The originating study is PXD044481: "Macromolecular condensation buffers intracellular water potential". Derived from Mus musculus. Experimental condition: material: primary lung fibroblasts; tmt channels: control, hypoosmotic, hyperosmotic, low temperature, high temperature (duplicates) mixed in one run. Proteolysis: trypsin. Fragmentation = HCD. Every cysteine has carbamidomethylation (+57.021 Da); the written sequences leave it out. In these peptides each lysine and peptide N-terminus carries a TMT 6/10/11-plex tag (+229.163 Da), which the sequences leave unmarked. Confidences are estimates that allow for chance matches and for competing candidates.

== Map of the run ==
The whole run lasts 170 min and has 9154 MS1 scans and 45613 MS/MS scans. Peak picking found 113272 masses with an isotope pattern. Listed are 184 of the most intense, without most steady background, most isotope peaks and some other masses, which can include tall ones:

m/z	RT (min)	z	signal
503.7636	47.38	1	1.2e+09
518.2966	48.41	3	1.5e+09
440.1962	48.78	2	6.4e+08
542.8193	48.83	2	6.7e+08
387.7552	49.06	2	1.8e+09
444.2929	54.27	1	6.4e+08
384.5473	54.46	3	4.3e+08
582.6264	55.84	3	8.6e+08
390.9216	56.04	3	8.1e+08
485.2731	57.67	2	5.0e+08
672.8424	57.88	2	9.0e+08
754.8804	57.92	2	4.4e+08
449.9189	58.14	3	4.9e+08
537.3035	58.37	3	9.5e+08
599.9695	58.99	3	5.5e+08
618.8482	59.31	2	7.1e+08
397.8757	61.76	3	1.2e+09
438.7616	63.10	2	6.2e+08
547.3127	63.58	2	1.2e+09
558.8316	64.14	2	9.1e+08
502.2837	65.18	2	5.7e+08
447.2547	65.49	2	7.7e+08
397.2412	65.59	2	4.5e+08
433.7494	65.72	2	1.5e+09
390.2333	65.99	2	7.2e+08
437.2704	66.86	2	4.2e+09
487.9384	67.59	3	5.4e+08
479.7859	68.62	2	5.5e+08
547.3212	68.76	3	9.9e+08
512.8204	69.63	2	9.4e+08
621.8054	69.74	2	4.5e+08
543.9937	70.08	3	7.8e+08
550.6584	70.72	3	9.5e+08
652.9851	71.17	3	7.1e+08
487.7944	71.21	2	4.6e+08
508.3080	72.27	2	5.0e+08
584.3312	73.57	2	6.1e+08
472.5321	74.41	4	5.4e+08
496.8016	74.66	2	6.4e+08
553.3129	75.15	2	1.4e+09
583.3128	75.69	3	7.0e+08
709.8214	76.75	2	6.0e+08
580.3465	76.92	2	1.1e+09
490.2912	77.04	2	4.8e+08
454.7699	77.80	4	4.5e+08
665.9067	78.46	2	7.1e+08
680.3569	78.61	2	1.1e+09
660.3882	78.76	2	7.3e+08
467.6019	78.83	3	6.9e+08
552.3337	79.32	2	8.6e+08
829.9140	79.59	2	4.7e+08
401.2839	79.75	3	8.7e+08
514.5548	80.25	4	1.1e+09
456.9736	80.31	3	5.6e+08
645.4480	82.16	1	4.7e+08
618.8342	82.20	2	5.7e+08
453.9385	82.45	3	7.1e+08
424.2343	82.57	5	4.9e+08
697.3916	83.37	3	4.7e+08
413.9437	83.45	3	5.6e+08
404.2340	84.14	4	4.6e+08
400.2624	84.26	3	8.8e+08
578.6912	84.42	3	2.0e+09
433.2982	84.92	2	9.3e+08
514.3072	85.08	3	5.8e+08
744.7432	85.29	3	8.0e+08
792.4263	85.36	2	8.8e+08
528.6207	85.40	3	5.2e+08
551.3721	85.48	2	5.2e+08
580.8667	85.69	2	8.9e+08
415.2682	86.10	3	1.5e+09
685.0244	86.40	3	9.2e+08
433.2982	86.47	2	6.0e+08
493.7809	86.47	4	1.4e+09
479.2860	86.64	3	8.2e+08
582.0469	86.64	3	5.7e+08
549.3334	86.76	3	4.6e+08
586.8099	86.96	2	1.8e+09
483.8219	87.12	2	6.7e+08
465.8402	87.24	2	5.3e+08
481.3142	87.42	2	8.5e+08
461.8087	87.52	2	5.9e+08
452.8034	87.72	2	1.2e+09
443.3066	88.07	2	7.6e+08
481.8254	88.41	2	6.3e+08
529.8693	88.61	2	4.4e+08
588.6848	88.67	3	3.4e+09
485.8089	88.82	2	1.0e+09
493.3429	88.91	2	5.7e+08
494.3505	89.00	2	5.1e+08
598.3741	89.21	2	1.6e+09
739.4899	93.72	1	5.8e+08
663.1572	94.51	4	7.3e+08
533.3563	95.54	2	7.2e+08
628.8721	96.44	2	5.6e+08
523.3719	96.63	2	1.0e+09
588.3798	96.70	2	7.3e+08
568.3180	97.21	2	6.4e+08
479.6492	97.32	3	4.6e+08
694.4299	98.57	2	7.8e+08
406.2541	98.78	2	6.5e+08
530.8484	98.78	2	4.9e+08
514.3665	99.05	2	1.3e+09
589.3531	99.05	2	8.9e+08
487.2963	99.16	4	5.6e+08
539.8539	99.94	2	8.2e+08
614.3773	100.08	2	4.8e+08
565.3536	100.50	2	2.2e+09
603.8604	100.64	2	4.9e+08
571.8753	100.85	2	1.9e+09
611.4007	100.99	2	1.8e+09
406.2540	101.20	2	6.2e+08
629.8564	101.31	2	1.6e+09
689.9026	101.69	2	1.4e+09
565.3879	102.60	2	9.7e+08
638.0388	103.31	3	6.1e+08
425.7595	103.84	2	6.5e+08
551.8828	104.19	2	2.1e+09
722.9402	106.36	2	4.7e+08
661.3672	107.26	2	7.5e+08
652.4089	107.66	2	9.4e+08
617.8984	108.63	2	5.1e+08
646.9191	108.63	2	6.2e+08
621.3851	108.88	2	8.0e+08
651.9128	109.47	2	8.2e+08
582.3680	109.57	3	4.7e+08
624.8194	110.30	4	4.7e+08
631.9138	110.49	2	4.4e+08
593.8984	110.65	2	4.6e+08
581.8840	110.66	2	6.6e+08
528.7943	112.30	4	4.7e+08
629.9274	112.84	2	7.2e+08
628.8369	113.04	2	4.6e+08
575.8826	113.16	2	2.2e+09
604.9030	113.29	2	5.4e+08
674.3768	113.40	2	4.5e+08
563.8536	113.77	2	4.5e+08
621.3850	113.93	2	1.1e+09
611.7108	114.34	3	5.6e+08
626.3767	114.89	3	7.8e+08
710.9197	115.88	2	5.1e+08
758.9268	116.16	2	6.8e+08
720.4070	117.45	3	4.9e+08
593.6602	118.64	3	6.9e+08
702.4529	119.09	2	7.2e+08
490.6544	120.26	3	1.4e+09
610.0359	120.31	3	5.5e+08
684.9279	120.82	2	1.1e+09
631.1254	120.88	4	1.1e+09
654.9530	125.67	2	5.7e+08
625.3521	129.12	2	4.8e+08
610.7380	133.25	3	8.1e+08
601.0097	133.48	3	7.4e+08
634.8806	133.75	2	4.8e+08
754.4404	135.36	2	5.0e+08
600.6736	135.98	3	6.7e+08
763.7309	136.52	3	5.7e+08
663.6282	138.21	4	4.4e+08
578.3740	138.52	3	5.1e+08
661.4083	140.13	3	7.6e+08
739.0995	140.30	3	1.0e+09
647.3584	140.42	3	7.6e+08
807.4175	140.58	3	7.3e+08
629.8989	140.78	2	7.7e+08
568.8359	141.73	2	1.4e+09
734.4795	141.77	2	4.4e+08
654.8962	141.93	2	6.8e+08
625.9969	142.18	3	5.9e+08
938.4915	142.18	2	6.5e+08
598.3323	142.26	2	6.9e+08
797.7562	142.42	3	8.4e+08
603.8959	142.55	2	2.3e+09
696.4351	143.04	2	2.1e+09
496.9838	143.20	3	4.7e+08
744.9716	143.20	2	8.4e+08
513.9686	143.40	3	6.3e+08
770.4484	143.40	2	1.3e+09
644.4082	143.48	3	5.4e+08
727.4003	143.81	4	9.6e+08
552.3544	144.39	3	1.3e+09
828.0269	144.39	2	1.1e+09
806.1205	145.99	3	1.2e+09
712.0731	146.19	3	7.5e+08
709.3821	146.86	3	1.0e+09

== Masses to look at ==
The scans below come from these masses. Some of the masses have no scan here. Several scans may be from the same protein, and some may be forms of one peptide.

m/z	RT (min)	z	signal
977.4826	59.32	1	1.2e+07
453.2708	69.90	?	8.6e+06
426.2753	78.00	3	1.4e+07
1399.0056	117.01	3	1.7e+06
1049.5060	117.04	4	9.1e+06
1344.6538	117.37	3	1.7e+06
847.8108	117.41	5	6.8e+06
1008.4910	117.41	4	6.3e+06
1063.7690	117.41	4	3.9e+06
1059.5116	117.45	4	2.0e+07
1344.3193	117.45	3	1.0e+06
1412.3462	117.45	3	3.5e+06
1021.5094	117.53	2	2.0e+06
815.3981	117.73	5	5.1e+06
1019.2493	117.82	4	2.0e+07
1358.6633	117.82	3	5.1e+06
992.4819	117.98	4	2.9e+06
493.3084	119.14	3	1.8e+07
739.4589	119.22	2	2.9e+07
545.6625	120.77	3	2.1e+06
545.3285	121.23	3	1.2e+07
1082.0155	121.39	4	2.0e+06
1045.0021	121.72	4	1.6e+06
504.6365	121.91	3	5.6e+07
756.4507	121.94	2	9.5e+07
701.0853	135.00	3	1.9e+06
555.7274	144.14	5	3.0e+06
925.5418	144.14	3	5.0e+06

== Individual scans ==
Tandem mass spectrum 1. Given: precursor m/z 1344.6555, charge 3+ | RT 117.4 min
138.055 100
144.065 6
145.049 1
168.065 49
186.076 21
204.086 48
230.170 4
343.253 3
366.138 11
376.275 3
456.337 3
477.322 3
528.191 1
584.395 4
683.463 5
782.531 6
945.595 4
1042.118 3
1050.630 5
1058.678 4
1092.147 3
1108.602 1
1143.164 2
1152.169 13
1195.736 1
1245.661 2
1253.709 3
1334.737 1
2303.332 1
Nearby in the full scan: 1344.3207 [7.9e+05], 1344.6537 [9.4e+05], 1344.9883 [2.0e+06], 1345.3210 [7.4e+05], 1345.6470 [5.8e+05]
Labelled peaks:
138.06  oxonium HexNAc fragment
144.07  oxonium HexNAc fragment
168.07  oxonium HexNAc-2H2O
186.08  oxonium HexNAc-H2O
204.09  oxonium HexNAc
230.17  cleaved tag
343.25  b1
366.14  oxonium HexHexNAc
376.28  y1
456.34  b2
477.32  y2
528.19  oxonium Hex2HexNAc
584.40  b3
683.46  b4
782.53  b5
945.60  b6
1050.63  Y0^2
1058.68  b7
1152.17  Y1^2
1195.74  b8
1253.71  Y2^2
1334.74  Y3^2
2303.33  Y1
Peptide matches: {"LLQVVYLHSNNITK carrying about 1931 Da of N-glycan of unsettled composition, taking the precursor as the M+1 isotope peak": "90%"}

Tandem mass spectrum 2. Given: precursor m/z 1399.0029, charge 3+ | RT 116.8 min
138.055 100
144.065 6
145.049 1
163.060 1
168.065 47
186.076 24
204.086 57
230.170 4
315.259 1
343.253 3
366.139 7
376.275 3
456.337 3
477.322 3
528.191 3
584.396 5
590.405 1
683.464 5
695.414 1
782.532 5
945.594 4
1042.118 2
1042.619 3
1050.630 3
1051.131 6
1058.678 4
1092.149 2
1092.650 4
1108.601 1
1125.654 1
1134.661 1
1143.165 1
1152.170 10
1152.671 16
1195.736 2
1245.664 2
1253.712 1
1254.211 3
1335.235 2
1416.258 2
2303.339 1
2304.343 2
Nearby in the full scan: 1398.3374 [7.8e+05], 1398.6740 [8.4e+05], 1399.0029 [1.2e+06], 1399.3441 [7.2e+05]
Labelled peaks:
138.06  oxonium HexNAc fragment
144.07  oxonium HexNAc fragment
168.07  oxonium HexNAc-2H2O
186.08  oxonium HexNAc-H2O
204.09  oxonium HexNAc
230.17  cleaved tag
315.26  a1
343.25  b1
366.14  oxonium HexHexNAc
376.28  y1
456.34  b2
477.32  y2
528.19  oxonium Hex2HexNAc
584.40  b3
590.41  y3
683.46  b4
782.53  b5
945.59  b6
1050.63  Y0^2
1051.13  Y0^2 13C
1058.68  b7
1152.17  Y1^2
1152.67  Y1^2 13C
1195.74  b8
1253.71  Y2^2
1254.21  Y2^2 13C
2303.34  Y1
2304.34  Y1 13C
Peptide matches: {"LLQVVYLHSNNITK, glycosylated (about 2093 Da of glycan, composition uncertain), taking the precursor as the M+2 isotope peak": "90%"}

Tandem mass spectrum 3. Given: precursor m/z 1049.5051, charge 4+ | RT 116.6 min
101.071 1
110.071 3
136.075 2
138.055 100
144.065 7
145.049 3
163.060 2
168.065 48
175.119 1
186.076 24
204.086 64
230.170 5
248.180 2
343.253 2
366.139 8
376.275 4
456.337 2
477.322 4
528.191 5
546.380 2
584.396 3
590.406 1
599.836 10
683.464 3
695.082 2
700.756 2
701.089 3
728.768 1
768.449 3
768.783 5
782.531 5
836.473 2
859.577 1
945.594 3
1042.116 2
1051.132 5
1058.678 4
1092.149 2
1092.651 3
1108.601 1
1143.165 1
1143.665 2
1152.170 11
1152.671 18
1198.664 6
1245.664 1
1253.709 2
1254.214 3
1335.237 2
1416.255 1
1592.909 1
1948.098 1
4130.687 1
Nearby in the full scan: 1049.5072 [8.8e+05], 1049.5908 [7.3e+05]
Labelled peaks:
101.07  Q immonium
110.07  H immonium
136.08  Y immonium
138.06  oxonium HexNAc fragment
144.07  oxonium HexNAc fragment
168.07  oxonium HexNAc-2H2O
186.08  oxonium HexNAc-H2O
204.09  oxonium HexNAc
230.17  cleaved tag
343.25  b1
366.14  oxonium HexHexNAc
376.28  y1
456.34  b2
477.32  y2
528.19  oxonium Hex2HexNAc
584.40  b3
590.41  y3
683.46  b4
700.76  Y0^3
701.09  Y0^3 13C
768.45  Y1^3
768.78  Y1^3 13C
782.53  b5
945.59  b6
1058.68  b7
1152.17  Y1^2
1152.67  Y1^2 13C
1253.71  Y2^2
1254.21  Y2^2 13C
Peptide matches: {"LLQVVYLHSNNITK, glycosylated (about 2093 Da of glycan, composition uncertain), taking the precursor as the M+2 isotope peak": "90%"}

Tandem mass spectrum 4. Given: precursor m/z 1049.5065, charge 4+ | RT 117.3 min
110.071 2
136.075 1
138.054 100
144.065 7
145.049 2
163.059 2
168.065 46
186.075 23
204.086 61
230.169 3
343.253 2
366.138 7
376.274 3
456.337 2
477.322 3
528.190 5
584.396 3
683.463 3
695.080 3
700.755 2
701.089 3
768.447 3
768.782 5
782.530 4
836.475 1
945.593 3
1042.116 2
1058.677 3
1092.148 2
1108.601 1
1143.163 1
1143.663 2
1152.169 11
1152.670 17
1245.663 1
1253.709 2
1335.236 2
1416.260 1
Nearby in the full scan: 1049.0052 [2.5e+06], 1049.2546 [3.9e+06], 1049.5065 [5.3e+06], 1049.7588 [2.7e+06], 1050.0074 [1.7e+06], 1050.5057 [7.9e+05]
Labelled peaks:
110.07  H immonium
136.08  Y immonium
138.05  oxonium HexNAc fragment
144.07  oxonium HexNAc fragment
168.07  oxonium HexNAc-2H2O
186.08  oxonium HexNAc-H2O
204.09  oxonium HexNAc
230.17  cleaved tag
343.25  b1
366.14  oxonium HexHexNAc
376.27  y1
456.34  b2
477.32  y2
528.19  oxonium Hex2HexNAc
584.40  b3
683.46  b4
700.76  Y0^3
701.09  Y0^3 13C
768.45  Y1^3
768.78  Y1^3 13C
782.53  b5
945.59  b6
1058.68  b7
1152.17  Y1^2
1152.67  Y1^2 13C
1253.71  Y2^2
Peptide matches: {"LLQVVYLHSNNITK, glycosylated (about 2093 Da of glycan, composition uncertain), taking the precursor as the M+2 isotope peak": "90%"}

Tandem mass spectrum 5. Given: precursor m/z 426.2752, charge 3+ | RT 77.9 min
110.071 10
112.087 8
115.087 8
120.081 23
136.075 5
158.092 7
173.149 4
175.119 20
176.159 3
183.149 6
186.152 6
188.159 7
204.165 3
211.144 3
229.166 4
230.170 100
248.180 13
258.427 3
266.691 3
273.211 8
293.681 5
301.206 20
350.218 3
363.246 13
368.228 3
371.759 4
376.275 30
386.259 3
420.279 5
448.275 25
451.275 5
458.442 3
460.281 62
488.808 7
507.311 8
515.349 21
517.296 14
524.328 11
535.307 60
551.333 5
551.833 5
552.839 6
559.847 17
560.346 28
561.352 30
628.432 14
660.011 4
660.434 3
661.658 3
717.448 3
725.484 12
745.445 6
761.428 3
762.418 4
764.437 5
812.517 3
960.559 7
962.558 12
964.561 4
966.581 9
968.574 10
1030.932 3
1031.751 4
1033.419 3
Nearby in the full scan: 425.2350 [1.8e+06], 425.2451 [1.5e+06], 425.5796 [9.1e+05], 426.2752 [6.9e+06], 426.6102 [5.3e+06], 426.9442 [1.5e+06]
Labelled peaks:
112.09  R-NH3 immonium
120.08  F immonium
230.17  cleaved tag
266.69  y2^2
273.21  a1
301.21  b1
363.25  y4-NH3^2
371.76  y4^2
376.28  y1
448.28  b2
451.28  b6^2
488.81  y6^2
507.31  a3
515.35  y2-NH3
517.30  b3-H2O
535.31  b3
628.43  y3-NH3
717.45  a5
725.48  y4-NH3
745.45  b5
812.52  y5-NH3
Peptide matches: {"AFSPLRK": "98%"}

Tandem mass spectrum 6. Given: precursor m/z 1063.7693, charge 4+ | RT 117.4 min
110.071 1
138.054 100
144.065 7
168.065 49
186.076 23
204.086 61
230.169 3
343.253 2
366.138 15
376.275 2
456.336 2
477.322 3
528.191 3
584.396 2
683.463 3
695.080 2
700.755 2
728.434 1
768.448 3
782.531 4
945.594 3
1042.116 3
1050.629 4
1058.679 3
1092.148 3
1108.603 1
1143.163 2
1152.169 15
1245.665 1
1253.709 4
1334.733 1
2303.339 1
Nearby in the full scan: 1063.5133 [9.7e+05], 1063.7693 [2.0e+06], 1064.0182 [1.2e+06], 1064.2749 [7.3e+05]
Labelled peaks:
110.07  H immonium
138.05  oxonium HexNAc fragment
144.07  oxonium HexNAc fragment
168.07  oxonium HexNAc-2H2O
186.08  oxonium HexNAc-H2O
204.09  oxonium HexNAc
230.17  cleaved tag
343.25  b1
366.14  oxonium HexHexNAc
376.28  y1
456.34  b2
477.32  y2
528.19  oxonium Hex2HexNAc
584.40  b3
683.46  b4
700.76  Y0^3
768.45  Y1^3
782.53  b5
945.59  b6
1050.63  Y0^2
1058.68  b7
1152.17  Y1^2
1253.71  Y2^2
1334.73  Y3^2
2303.34  Y1
Peptide matches: {"LLQVVYLHSNN[Glycan:HexNAc5Hex7]ITK picked at isotope +2": "90%"}

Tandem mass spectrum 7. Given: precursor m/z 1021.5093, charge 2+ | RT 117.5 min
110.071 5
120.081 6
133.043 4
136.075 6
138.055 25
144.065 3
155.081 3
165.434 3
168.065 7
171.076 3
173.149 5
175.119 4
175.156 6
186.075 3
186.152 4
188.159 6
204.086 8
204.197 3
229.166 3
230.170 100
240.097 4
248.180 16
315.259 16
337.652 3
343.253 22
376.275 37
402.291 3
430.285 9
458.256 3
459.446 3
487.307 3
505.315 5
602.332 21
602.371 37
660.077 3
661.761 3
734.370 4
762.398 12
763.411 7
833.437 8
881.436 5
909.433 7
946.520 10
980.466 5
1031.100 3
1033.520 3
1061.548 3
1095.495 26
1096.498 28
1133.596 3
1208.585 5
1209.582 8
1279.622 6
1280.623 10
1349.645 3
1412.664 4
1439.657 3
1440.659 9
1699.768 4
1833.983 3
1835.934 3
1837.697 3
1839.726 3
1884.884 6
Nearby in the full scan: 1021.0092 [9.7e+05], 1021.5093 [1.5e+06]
Labelled peaks:
120.08  F immonium
133.04  C(cam) immonium
230.17  cleaved tag
315.26  a1
343.25  b1
376.28  y1
402.29  a2
430.29  b2
487.31  b3
505.32  y2
602.33  b4
602.37  y3
762.40  y4
833.44  y5
881.44  a6
909.43  b6
946.52  y6
980.47  b7
1061.55  y7
1095.50  b8
1096.50  b8 13C
1208.59  b9
1209.58  b9 13C
1279.62  b10
1280.62  b10 13C
1439.66  b11
1440.66  b11 13C
Peptide matches: {"LSGDCFADLACPEK picked at isotope +1": "99%"}

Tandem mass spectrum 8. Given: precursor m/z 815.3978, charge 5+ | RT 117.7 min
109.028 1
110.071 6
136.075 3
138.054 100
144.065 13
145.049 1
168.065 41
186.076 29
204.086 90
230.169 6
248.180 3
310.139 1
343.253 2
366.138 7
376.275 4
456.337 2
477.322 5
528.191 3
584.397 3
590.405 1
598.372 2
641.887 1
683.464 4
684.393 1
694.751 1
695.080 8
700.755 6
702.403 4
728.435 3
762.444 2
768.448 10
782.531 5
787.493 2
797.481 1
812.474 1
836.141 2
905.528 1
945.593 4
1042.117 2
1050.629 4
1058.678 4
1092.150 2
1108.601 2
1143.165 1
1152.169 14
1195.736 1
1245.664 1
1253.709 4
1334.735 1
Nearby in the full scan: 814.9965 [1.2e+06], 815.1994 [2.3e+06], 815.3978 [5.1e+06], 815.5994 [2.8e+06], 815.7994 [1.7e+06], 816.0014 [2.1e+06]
Labelled peaks:
110.07  H immonium
136.08  Y immonium
138.05  oxonium HexNAc fragment
144.07  oxonium HexNAc fragment
168.07  oxonium HexNAc-2H2O
186.08  oxonium HexNAc-H2O
204.09  oxonium HexNAc
230.17  cleaved tag
343.25  b1
366.14  oxonium HexHexNAc
376.28  y1
456.34  b2
477.32  y2
528.19  oxonium Hex2HexNAc
584.40  b3
590.41  y3
598.37  b8^2
641.89  b9^2
683.46  b4
700.76  Y0^3
768.45  Y1^3
782.53  b5
812.47  b12^2
836.14  Y2^3
905.53  y6
945.59  b6
1050.63  Y0^2
1058.68  b7
1152.17  Y1^2
1195.74  b8
1253.71  Y2^2
1334.74  Y3^2
Peptide matches: {"LLQVVYLHSNNITK carrying about 1972 Da of N-glycan of unsettled composition, taking the precursor as the M+1 isotope peak": "90%"}

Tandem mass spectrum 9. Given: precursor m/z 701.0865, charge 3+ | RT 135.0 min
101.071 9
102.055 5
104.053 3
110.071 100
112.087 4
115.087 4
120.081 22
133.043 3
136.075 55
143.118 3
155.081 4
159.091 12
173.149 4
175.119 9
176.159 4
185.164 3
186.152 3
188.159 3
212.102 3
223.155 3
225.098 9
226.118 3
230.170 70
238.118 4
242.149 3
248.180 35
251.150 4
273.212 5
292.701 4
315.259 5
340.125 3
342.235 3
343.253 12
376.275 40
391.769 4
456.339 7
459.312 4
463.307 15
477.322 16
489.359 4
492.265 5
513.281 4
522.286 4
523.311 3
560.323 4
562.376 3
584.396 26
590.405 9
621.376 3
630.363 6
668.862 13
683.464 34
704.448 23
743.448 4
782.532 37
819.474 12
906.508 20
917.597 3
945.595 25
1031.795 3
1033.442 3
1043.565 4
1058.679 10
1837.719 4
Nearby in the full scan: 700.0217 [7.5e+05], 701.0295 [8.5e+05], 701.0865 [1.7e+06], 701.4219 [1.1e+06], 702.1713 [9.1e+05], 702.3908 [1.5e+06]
Labelled peaks:
101.07  Q immonium
110.07  H immonium
136.08  Y immonium
223.16  int LH-CO
225.10  int HS
230.17  cleaved tag
242.15  int LQ
251.15  int LH
315.26  a1
340.13  int HSN[Deamidated]
343.25  b1
376.28  y1
456.34  b2
459.31  y2-H2O
477.32  y2
513.28  y7-H2O^2
522.29  y7^2
584.40  b3
590.41  y3
683.46  b4
704.45  y4
782.53  b5
819.47  y5
906.51  y6
917.60  a6
945.60  b6
1043.57  y7
1058.68  b7
Peptide matches: {"LLQVVYLHSN[Deamidated]NITK": "98%"}

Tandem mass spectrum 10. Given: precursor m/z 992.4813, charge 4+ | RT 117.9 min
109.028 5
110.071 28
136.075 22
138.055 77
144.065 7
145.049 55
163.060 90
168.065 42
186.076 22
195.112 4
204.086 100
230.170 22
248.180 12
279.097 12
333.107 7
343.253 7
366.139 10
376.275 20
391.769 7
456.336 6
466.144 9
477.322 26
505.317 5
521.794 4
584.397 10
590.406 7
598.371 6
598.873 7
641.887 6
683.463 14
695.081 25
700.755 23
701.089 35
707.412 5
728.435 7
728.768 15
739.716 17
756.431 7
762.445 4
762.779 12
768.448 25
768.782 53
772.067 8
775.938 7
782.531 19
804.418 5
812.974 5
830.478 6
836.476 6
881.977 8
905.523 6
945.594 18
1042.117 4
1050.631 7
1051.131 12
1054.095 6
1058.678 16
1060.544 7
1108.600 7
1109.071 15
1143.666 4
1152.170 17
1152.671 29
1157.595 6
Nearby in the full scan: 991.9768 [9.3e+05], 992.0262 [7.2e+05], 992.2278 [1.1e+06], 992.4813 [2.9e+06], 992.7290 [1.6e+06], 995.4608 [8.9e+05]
Labelled peaks:
110.07  H immonium
136.08  Y immonium
138.06  oxonium HexNAc fragment
144.07  oxonium HexNAc fragment
168.07  oxonium HexNAc-2H2O
186.08  oxonium HexNAc-H2O
204.09  oxonium HexNAc
230.17  cleaved tag
343.25  b1
366.14  oxonium HexHexNAc
376.28  y1
456.34  b2
477.32  y2
521.79  y7^2
584.40  b3
590.41  y3
598.37  b8^2
598.87  b8^2 13C
641.89  b9^2
683.46  b4
700.76  Y0^3
701.09  Y0^3 13C
768.45  Y1^3
768.78  Y1^3 13C
782.53  b5
905.52  y6
945.59  b6
1050.63  Y0^2
1051.13  Y0^2 13C
1058.68  b7
1152.17  Y1^2
1152.67  Y1^2 13C
Peptide matches: {"LLQVVYLHSNN[Glycan:HexNAc2Hex9]ITK picked at isotope +2": "90%"}

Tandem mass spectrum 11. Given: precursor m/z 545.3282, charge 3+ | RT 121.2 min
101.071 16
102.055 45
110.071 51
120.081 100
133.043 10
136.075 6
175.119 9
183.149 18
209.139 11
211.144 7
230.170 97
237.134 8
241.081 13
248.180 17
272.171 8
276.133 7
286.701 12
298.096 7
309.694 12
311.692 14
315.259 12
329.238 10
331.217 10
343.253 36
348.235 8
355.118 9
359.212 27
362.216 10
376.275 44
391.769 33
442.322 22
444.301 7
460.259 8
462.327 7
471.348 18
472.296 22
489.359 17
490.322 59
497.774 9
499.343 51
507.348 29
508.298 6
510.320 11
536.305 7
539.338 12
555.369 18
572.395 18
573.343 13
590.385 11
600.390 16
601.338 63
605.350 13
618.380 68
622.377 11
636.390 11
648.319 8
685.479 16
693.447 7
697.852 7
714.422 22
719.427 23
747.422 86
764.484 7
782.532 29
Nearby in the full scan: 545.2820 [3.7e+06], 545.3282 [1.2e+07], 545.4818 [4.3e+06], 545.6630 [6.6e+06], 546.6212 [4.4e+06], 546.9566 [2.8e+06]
Labelled peaks:
120.08  F immonium
136.08  Y immonium
230.17  cleaved tag
329.24  b1
362.22  y4^2
376.28  y1
442.32  b2
539.34  y2
618.38  y3-H2O
636.39  y3
693.45  b5
764.48  b6
Peptide matches: {"VIPPGAFSPYK": "99%"}

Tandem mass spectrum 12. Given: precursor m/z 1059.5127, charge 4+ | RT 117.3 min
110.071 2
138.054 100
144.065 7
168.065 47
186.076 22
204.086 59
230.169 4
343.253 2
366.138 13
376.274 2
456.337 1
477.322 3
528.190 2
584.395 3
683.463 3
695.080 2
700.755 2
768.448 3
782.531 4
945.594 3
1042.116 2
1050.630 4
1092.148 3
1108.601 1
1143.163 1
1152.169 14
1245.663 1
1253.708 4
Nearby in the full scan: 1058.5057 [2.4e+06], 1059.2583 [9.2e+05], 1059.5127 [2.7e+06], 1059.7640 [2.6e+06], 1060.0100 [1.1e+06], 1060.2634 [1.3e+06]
Labelled peaks:
110.07  H immonium
138.05  oxonium HexNAc fragment
144.07  oxonium HexNAc fragment
168.07  oxonium HexNAc-2H2O
186.08  oxonium HexNAc-H2O
204.09  oxonium HexNAc
230.17  cleaved tag
343.25  b1
366.14  oxonium HexHexNAc
376.27  y1
456.34  b2
477.32  y2
528.19  oxonium Hex2HexNAc
584.40  b3
683.46  b4
700.76  Y0^3
768.45  Y1^3
782.53  b5
945.59  b6
1050.63  Y0^2
1152.17  Y1^2
1253.71  Y2^2
Peptide matches: {"LLQVVYLHSNNITK with an N-glycan of about 2134 Da, composition not settled, taking the precursor as the M+1 isotope peak": "90%"}

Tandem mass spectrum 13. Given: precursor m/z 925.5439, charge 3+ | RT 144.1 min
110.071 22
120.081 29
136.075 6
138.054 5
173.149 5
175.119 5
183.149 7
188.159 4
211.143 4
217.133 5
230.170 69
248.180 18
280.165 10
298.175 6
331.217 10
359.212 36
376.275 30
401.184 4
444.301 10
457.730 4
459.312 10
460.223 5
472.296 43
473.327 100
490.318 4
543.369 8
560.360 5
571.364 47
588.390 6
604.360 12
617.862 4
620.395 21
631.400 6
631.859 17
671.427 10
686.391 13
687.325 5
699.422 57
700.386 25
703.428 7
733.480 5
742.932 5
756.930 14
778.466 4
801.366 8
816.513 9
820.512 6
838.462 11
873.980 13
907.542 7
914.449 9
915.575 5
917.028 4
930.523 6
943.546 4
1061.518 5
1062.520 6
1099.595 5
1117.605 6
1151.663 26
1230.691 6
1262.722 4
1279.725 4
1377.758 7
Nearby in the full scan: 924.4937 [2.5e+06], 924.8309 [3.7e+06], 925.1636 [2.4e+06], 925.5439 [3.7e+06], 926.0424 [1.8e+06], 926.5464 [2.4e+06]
Labelled peaks:
110.07  H immonium
120.08  F immonium
136.08  Y immonium
230.17  cleaved tag
376.28  y1
460.22  b2
490.32  y2
604.36  y3
631.86  b7^2
700.39  b8^2
703.43  y4
756.93  b9^2
816.51  y5
838.46  b10^2
873.98  b11^2
915.58  y6
930.52  b12^2
1262.72  b7
Peptide matches: {"DDFKGLQHLYALVLVNNK": "99%"}

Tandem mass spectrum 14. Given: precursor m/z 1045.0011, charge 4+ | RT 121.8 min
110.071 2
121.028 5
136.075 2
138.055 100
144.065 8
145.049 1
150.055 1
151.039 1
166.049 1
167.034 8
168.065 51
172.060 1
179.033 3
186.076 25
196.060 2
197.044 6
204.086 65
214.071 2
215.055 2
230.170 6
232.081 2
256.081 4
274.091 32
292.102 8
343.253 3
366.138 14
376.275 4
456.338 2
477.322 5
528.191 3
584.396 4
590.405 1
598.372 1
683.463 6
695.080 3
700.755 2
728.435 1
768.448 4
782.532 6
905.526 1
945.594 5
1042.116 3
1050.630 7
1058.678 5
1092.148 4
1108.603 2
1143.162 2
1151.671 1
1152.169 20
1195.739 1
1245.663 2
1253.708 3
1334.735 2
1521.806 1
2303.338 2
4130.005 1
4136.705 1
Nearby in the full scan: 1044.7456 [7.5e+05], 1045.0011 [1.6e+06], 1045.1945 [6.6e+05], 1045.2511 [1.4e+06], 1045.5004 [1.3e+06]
Labelled peaks:
110.07  H immonium
136.08  Y immonium
138.06  oxonium HexNAc fragment
144.07  oxonium HexNAc fragment
168.07  oxonium HexNAc-2H2O
186.08  oxonium HexNAc-H2O
204.09  oxonium HexNAc
230.17  cleaved tag
274.09  oxonium NeuAc-H2O
292.10  oxonium NeuAc
343.25  b1
366.14  oxonium HexHexNAc
376.28  y1
456.34  b2
477.32  y2
528.19  oxonium Hex2HexNAc
584.40  b3
590.41  y3
598.37  b8^2
683.46  b4
700.76  Y0^3
768.45  Y1^3
782.53  b5
905.53  y6
945.59  b6
1050.63  Y0^2
1058.68  b7
1152.17  Y1^2
1195.74  b8
1253.71  Y2^2
1334.74  Y3^2
2303.34  Y1
Peptide matches: {"LLQVVYLHSNN[Glycan:HexNAc4Hex6NeuAc1]ITK picked at isotope +1": "90%"}

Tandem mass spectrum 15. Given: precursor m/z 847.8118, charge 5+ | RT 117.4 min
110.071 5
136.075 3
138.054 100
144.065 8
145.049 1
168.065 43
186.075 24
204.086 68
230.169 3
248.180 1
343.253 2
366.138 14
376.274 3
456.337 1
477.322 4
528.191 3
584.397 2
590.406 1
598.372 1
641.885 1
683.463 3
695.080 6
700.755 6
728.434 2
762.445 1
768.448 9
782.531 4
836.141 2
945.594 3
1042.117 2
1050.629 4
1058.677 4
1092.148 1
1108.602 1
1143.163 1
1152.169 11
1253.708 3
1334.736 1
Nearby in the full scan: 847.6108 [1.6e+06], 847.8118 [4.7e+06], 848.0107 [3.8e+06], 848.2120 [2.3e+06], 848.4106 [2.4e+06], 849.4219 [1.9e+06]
Labelled peaks:
110.07  H immonium
136.08  Y immonium
138.05  oxonium HexNAc fragment
144.07  oxonium HexNAc fragment
168.07  oxonium HexNAc-2H2O
186.08  oxonium HexNAc-H2O
204.09  oxonium HexNAc
230.17  cleaved tag
343.25  b1
366.14  oxonium HexHexNAc
376.27  y1
456.34  b2
477.32  y2
528.19  oxonium Hex2HexNAc
584.40  b3
590.41  y3
598.37  b8^2
641.89  b9^2
683.46  b4
700.76  Y0^3
768.45  Y1^3
782.53  b5
836.14  Y2^3
945.59  b6
1050.63  Y0^2
1058.68  b7
1152.17  Y1^2
1253.71  Y2^2
1334.74  Y3^2
Peptide matches: {"LLQVVYLHSNNITK plus an N-glycan near 2134 Da; its composition is open, taking the precursor as the M+1 isotope peak": "90%"}

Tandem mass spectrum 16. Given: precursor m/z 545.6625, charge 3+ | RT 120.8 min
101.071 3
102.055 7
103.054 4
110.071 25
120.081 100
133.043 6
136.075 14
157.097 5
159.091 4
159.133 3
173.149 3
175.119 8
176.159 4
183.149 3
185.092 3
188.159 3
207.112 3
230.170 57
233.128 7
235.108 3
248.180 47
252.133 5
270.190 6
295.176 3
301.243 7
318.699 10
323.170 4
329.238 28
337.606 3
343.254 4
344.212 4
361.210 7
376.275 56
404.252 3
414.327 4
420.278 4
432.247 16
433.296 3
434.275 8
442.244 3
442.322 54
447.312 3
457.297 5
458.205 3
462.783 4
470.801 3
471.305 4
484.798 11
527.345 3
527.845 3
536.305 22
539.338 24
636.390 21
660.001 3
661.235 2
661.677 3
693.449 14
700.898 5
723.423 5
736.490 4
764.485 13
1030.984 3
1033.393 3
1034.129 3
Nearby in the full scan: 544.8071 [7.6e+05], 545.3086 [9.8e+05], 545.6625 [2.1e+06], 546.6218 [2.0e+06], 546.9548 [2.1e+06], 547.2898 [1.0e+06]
Labelled peaks:
120.08  F immonium
136.08  Y immonium
157.10  int SP-CO
185.09  int SP
207.11  int FS-CO
230.17  cleaved tag
235.11  int FS
252.13  int PPG
301.24  a1
318.70  y3^2
323.17  int PPGA
329.24  b1
376.28  y1
414.33  a2
442.32  b2
539.34  y2
636.39  y3
693.45  b5
723.42  y4
736.49  a6
764.49  b6
Peptide matches: {"VIPPGAFSPYK picked at isotope +1": "99%"}

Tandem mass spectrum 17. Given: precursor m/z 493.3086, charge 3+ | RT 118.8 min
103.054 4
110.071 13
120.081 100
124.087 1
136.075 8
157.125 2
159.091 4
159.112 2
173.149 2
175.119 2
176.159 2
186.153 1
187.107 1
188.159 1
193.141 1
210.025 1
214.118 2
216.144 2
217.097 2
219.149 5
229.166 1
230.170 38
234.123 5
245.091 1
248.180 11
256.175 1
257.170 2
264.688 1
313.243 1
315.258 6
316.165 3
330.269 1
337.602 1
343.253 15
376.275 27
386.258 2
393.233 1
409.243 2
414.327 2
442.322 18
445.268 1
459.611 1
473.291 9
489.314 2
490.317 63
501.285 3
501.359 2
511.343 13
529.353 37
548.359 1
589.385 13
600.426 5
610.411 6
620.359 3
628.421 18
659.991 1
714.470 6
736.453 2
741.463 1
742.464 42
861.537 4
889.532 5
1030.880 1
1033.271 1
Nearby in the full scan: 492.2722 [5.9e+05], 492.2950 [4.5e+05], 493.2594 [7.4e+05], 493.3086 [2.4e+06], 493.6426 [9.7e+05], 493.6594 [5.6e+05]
Labelled peaks:
120.08  F immonium
159.11  int VS-CO
187.11  int VS
214.12  int VN
230.17  cleaved tag
315.26  a1
343.25  b1
376.28  y1
414.33  a2
442.32  b2
473.29  y2-NH3
490.32  y2
501.36  a3
511.34  b3-H2O
529.35  b3
589.39  y3
600.43  a4
610.41  b4-H2O
628.42  b4
714.47  a5
736.45  y4
742.46  b5
861.54  a6
889.53  b6
Peptide matches: {"LVSVNFVNK": "99%"}

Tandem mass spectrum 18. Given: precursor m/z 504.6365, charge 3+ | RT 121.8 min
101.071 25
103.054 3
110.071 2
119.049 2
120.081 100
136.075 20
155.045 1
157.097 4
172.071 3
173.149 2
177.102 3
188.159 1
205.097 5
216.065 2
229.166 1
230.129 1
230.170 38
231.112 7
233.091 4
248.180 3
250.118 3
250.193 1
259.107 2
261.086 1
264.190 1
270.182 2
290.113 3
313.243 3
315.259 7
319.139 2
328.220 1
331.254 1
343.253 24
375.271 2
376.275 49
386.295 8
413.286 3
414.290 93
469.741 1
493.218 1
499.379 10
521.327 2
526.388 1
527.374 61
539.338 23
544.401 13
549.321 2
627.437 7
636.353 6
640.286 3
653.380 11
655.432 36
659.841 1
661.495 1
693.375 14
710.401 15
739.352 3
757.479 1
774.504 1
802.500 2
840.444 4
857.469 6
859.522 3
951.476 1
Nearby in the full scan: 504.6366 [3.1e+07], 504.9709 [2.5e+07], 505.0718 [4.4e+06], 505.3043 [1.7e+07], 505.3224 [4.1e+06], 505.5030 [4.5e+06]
Labelled peaks:
101.07  Q immonium
120.08  F immonium
136.08  Y immonium
172.07  int GN
177.10  int FG-CO
205.10  int FG
230.17  cleaved tag
315.26  a1
319.14  int FGN
343.25  b1
376.28  y1
386.30  a2
414.29  b2
499.38  a3
521.33  y2-H2O
527.37  b3
539.34  y2
627.44  a4
636.35  y3-NH3
653.38  y3
655.43  b4
693.38  y4-NH3
710.40  y4
774.50  a5
802.50  b5
840.44  y5-NH3
857.47  y5
859.52  b6
Peptide matches: {"LAIQFGNYK": "99%"}

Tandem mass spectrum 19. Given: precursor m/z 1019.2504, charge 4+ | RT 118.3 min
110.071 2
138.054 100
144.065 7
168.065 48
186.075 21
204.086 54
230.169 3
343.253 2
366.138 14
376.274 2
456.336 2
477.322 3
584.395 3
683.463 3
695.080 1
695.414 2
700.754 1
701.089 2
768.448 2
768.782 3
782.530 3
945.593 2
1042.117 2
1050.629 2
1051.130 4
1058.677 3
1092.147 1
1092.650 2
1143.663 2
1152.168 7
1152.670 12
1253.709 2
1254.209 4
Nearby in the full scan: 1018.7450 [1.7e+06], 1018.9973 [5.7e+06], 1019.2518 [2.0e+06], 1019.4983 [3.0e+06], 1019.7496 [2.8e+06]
Labelled peaks:
110.07  H immonium
138.05  oxonium HexNAc fragment
144.07  oxonium HexNAc fragment
168.07  oxonium HexNAc-2H2O
186.08  oxonium HexNAc-H2O
204.09  oxonium HexNAc
230.17  cleaved tag
343.25  b1
366.14  oxonium HexHexNAc
376.27  y1
456.34  b2
477.32  y2
584.40  b3
683.46  b4
700.75  Y0^3
701.09  Y0^3 13C
768.45  Y1^3
768.78  Y1^3 13C
782.53  b5
945.59  b6
1050.63  Y0^2
1051.13  Y0^2 13C
1058.68  b7
1152.17  Y1^2
1152.67  Y1^2 13C
1253.71  Y2^2
1254.21  Y2^2 13C
Peptide matches: {"LLQVVYLHSNNITK with an N-glycan of about 1972 Da, composition not settled, taking the precursor as the M+2 isotope peak": "90%"}

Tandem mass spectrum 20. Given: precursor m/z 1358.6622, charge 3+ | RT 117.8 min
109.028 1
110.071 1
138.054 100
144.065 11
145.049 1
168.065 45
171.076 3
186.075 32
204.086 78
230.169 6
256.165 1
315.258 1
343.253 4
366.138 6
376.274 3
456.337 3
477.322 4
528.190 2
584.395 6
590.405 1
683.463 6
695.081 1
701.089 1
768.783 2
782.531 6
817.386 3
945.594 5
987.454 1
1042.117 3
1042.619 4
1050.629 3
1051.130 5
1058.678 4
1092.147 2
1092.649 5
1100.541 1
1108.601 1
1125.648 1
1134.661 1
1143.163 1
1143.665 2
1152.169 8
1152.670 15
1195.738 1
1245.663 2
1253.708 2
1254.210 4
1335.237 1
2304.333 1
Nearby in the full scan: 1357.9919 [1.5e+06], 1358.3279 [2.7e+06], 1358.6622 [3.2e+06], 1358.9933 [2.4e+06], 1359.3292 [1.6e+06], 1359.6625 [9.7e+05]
Labelled peaks:
110.07  H immonium
138.05  oxonium HexNAc fragment
144.07  oxonium HexNAc fragment
168.07  oxonium HexNAc-2H2O
186.08  oxonium HexNAc-H2O
204.09  oxonium HexNAc
230.17  cleaved tag
315.26  a1
343.25  b1
366.14  oxonium HexHexNAc
376.27  y1
456.34  b2
477.32  y2
528.19  oxonium Hex2HexNAc
584.40  b3
590.41  y3
683.46  b4
782.53  b5
945.59  b6
1050.63  Y0^2
1051.13  Y0^2 13C
1058.68  b7
1152.17  Y1^2
1152.67  Y1^2 13C
1195.74  b8
1253.71  Y2^2
1254.21  Y2^2 13C
Peptide matches: {"LLQVVYLHSNNITK carrying about 1972 Da of N-glycan of unsettled composition, taking the precursor as the M+2 isotope peak": "90%"}

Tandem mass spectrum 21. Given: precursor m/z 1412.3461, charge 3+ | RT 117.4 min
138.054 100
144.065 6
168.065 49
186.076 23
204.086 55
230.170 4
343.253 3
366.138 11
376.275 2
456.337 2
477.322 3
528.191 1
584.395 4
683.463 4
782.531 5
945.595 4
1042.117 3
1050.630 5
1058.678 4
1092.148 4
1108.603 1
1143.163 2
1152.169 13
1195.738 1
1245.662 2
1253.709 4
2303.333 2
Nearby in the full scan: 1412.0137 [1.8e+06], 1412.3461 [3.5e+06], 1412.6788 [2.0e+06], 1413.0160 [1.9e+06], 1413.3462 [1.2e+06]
Labelled peaks:
138.05  oxonium HexNAc fragment
144.07  oxonium HexNAc fragment
168.07  oxonium HexNAc-2H2O
186.08  oxonium HexNAc-H2O
204.09  oxonium HexNAc
230.17  cleaved tag
343.25  b1
366.14  oxonium HexHexNAc
376.28  y1
456.34  b2
477.32  y2
528.19  oxonium Hex2HexNAc
584.40  b3
683.46  b4
782.53  b5
945.60  b6
1050.63  Y0^2
1058.68  b7
1152.17  Y1^2
1195.74  b8
1253.71  Y2^2
2303.33  Y1
Peptide matches: {"LLQVVYLHSNNITK carrying about 2134 Da of N-glycan of unsettled composition, taking the precursor as the M+1 isotope peak": "90%"}

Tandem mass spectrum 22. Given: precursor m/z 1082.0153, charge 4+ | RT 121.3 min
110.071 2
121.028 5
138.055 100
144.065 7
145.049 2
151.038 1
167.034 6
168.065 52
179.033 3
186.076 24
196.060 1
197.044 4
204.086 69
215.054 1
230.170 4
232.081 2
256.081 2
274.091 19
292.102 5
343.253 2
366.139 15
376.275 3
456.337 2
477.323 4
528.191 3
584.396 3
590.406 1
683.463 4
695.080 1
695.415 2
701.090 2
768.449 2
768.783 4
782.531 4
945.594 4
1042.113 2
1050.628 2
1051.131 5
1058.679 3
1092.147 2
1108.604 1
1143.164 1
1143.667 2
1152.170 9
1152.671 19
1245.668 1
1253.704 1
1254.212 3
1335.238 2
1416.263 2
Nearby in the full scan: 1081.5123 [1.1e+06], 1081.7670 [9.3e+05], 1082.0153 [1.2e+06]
Labelled peaks:
110.07  H immonium
138.06  oxonium HexNAc fragment
144.07  oxonium HexNAc fragment
168.07  oxonium HexNAc-2H2O
186.08  oxonium HexNAc-H2O
204.09  oxonium HexNAc
230.17  cleaved tag
343.25  b1
366.14  oxonium HexHexNAc
376.28  y1
456.34  b2
477.32  y2
528.19  oxonium Hex2HexNAc
584.40  b3
590.41  y3
683.46  b4
768.45  Y1^3
768.78  Y1^3 13C
782.53  b5
945.59  b6
1050.63  Y0^2
1051.13  Y0^2 13C
1058.68  b7
1152.17  Y1^2
1152.67  Y1^2 13C
1253.70  Y2^2
1254.21  Y2^2 13C
Peptide matches: {"LLQVVYLHSNNITK carrying about 2223 Da of N-glycan of unsettled composition, taking the precursor as the M+2 isotope peak": "90%"}

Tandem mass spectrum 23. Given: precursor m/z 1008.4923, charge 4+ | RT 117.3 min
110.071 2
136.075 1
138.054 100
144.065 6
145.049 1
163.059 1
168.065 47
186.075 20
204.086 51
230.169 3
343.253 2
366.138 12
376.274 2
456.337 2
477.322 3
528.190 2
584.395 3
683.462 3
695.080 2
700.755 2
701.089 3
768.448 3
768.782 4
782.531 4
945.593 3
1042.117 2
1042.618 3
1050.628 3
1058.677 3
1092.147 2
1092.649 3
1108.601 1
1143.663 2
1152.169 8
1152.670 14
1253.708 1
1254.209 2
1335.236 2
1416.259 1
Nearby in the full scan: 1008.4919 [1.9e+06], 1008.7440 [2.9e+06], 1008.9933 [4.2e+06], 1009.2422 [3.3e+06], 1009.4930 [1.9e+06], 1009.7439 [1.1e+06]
Labelled peaks:
110.07  H immonium
136.08  Y immonium
138.05  oxonium HexNAc fragment
144.07  oxonium HexNAc fragment
168.07  oxonium HexNAc-2H2O
186.08  oxonium HexNAc-H2O
204.09  oxonium HexNAc
230.17  cleaved tag
343.25  b1
366.14  oxonium HexHexNAc
376.27  y1
456.34  b2
477.32  y2
528.19  oxonium Hex2HexNAc
584.40  b3
683.46  b4
700.76  Y0^3
701.09  Y0^3 13C
768.45  Y1^3
768.78  Y1^3 13C
782.53  b5
945.59  b6
1050.63  Y0^2
1058.68  b7
1152.17  Y1^2
1152.67  Y1^2 13C
1253.71  Y2^2
1254.21  Y2^2 13C
Peptide matches: {"LLQVVYLHSNNITK, glycosylated (about 1931 Da of glycan, composition uncertain)": "90%"}

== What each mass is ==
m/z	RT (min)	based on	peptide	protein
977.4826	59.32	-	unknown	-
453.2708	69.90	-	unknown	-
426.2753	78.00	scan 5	AFSPLRK	Bgn
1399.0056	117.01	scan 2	LLQVVYLHSNNITK with an N-glycan of about 2093 Da, composition not settled, taking the precursor as the M+2 isotope peak	Bgn
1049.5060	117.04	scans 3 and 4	LLQVVYLHSNNITK plus an N-glycan near 2093 Da; its composition is open, taking the precursor as the M+2 isotope peak	Bgn
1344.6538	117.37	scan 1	LLQVVYLHSNNITK carrying about 1931 Da of N-glycan of unsettled composition, taking the precursor as the M+1 isotope peak	Bgn
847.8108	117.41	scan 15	LLQVVYLHSNNITK with an N-glycan of about 2134 Da, composition not settled, taking the precursor as the M+1 isotope peak	Bgn
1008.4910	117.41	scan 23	LLQVVYLHSNNITK plus an N-glycan near 1931 Da; its composition is open	Bgn
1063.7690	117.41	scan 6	LLQVVYLHSNN[Glycan:HexNAc5Hex7]ITK picked at isotope +2	Bgn
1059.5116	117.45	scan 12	LLQVVYLHSNNITK plus an N-glycan near 2134 Da; its composition is open, taking the precursor as the M+1 isotope peak	Bgn
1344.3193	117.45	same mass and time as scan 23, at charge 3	LLQVVYLHSNNITK, glycosylated (about 1931 Da of glycan, composition uncertain)	Bgn
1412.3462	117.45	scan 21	LLQVVYLHSNNITK plus an N-glycan near 2134 Da; its composition is open, taking the precursor as the M+1 isotope peak	Bgn
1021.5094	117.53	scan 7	LSGDCFADLACPEK picked at isotope +1	Slit2
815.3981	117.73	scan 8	LLQVVYLHSNNITK, glycosylated (about 1972 Da of glycan, composition uncertain), taking the precursor as the M+1 isotope peak	Bgn
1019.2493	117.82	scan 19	LLQVVYLHSNNITK carrying about 1972 Da of N-glycan of unsettled composition, taking the precursor as the M+2 isotope peak	Bgn
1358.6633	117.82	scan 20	LLQVVYLHSNNITK with an N-glycan of about 1972 Da, composition not settled, taking the precursor as the M+2 isotope peak	Bgn
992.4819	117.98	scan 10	LLQVVYLHSNN[Glycan:HexNAc2Hex9]ITK picked at isotope +2	Bgn
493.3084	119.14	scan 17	LVSVNFVNK	Slit2
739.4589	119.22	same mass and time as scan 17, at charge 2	LVSVNFVNK	Slit2
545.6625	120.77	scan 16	VIPPGAFSPYK picked at isotope +1	Slit2
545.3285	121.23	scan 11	VIPPGAFSPYK	Slit2
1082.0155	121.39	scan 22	LLQVVYLHSNNITK carrying about 2223 Da of N-glycan of unsettled composition, taking the precursor as the M+2 isotope peak	Bgn
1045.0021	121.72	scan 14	LLQVVYLHSNN[Glycan:HexNAc4Hex6NeuAc1]ITK picked at isotope +1	Bgn
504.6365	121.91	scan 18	LAIQFGNYK	Bgn
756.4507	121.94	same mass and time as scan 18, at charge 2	LAIQFGNYK	Bgn
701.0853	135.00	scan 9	LLQVVYLHSN[Deamidated]NITK	Bgn
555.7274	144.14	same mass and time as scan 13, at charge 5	DDFKGLQHLYALVLVNNK	Bgn
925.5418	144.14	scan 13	DDFKGLQHLYALVLVNNK	Bgn

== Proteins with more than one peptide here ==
- Scans 1, 2, 3, 4, 5, 6, 8, 9, 10, 12, 13, 14, 15, 18, 19, 20, 21, 22 and 23: 4 peptides of Biglycan (Bgn, P28653). These scans cover residues 109-126, 134-140, 302-315 and 360-368 of its 369 residues.
- Scans 7, 11, 16 and 17: 3 peptides of Slit homolog 2 protein (Slit2, Q9R1B9). These scans cover residues 314-324, 488-501 and 1151-1159 of its 1521 residues.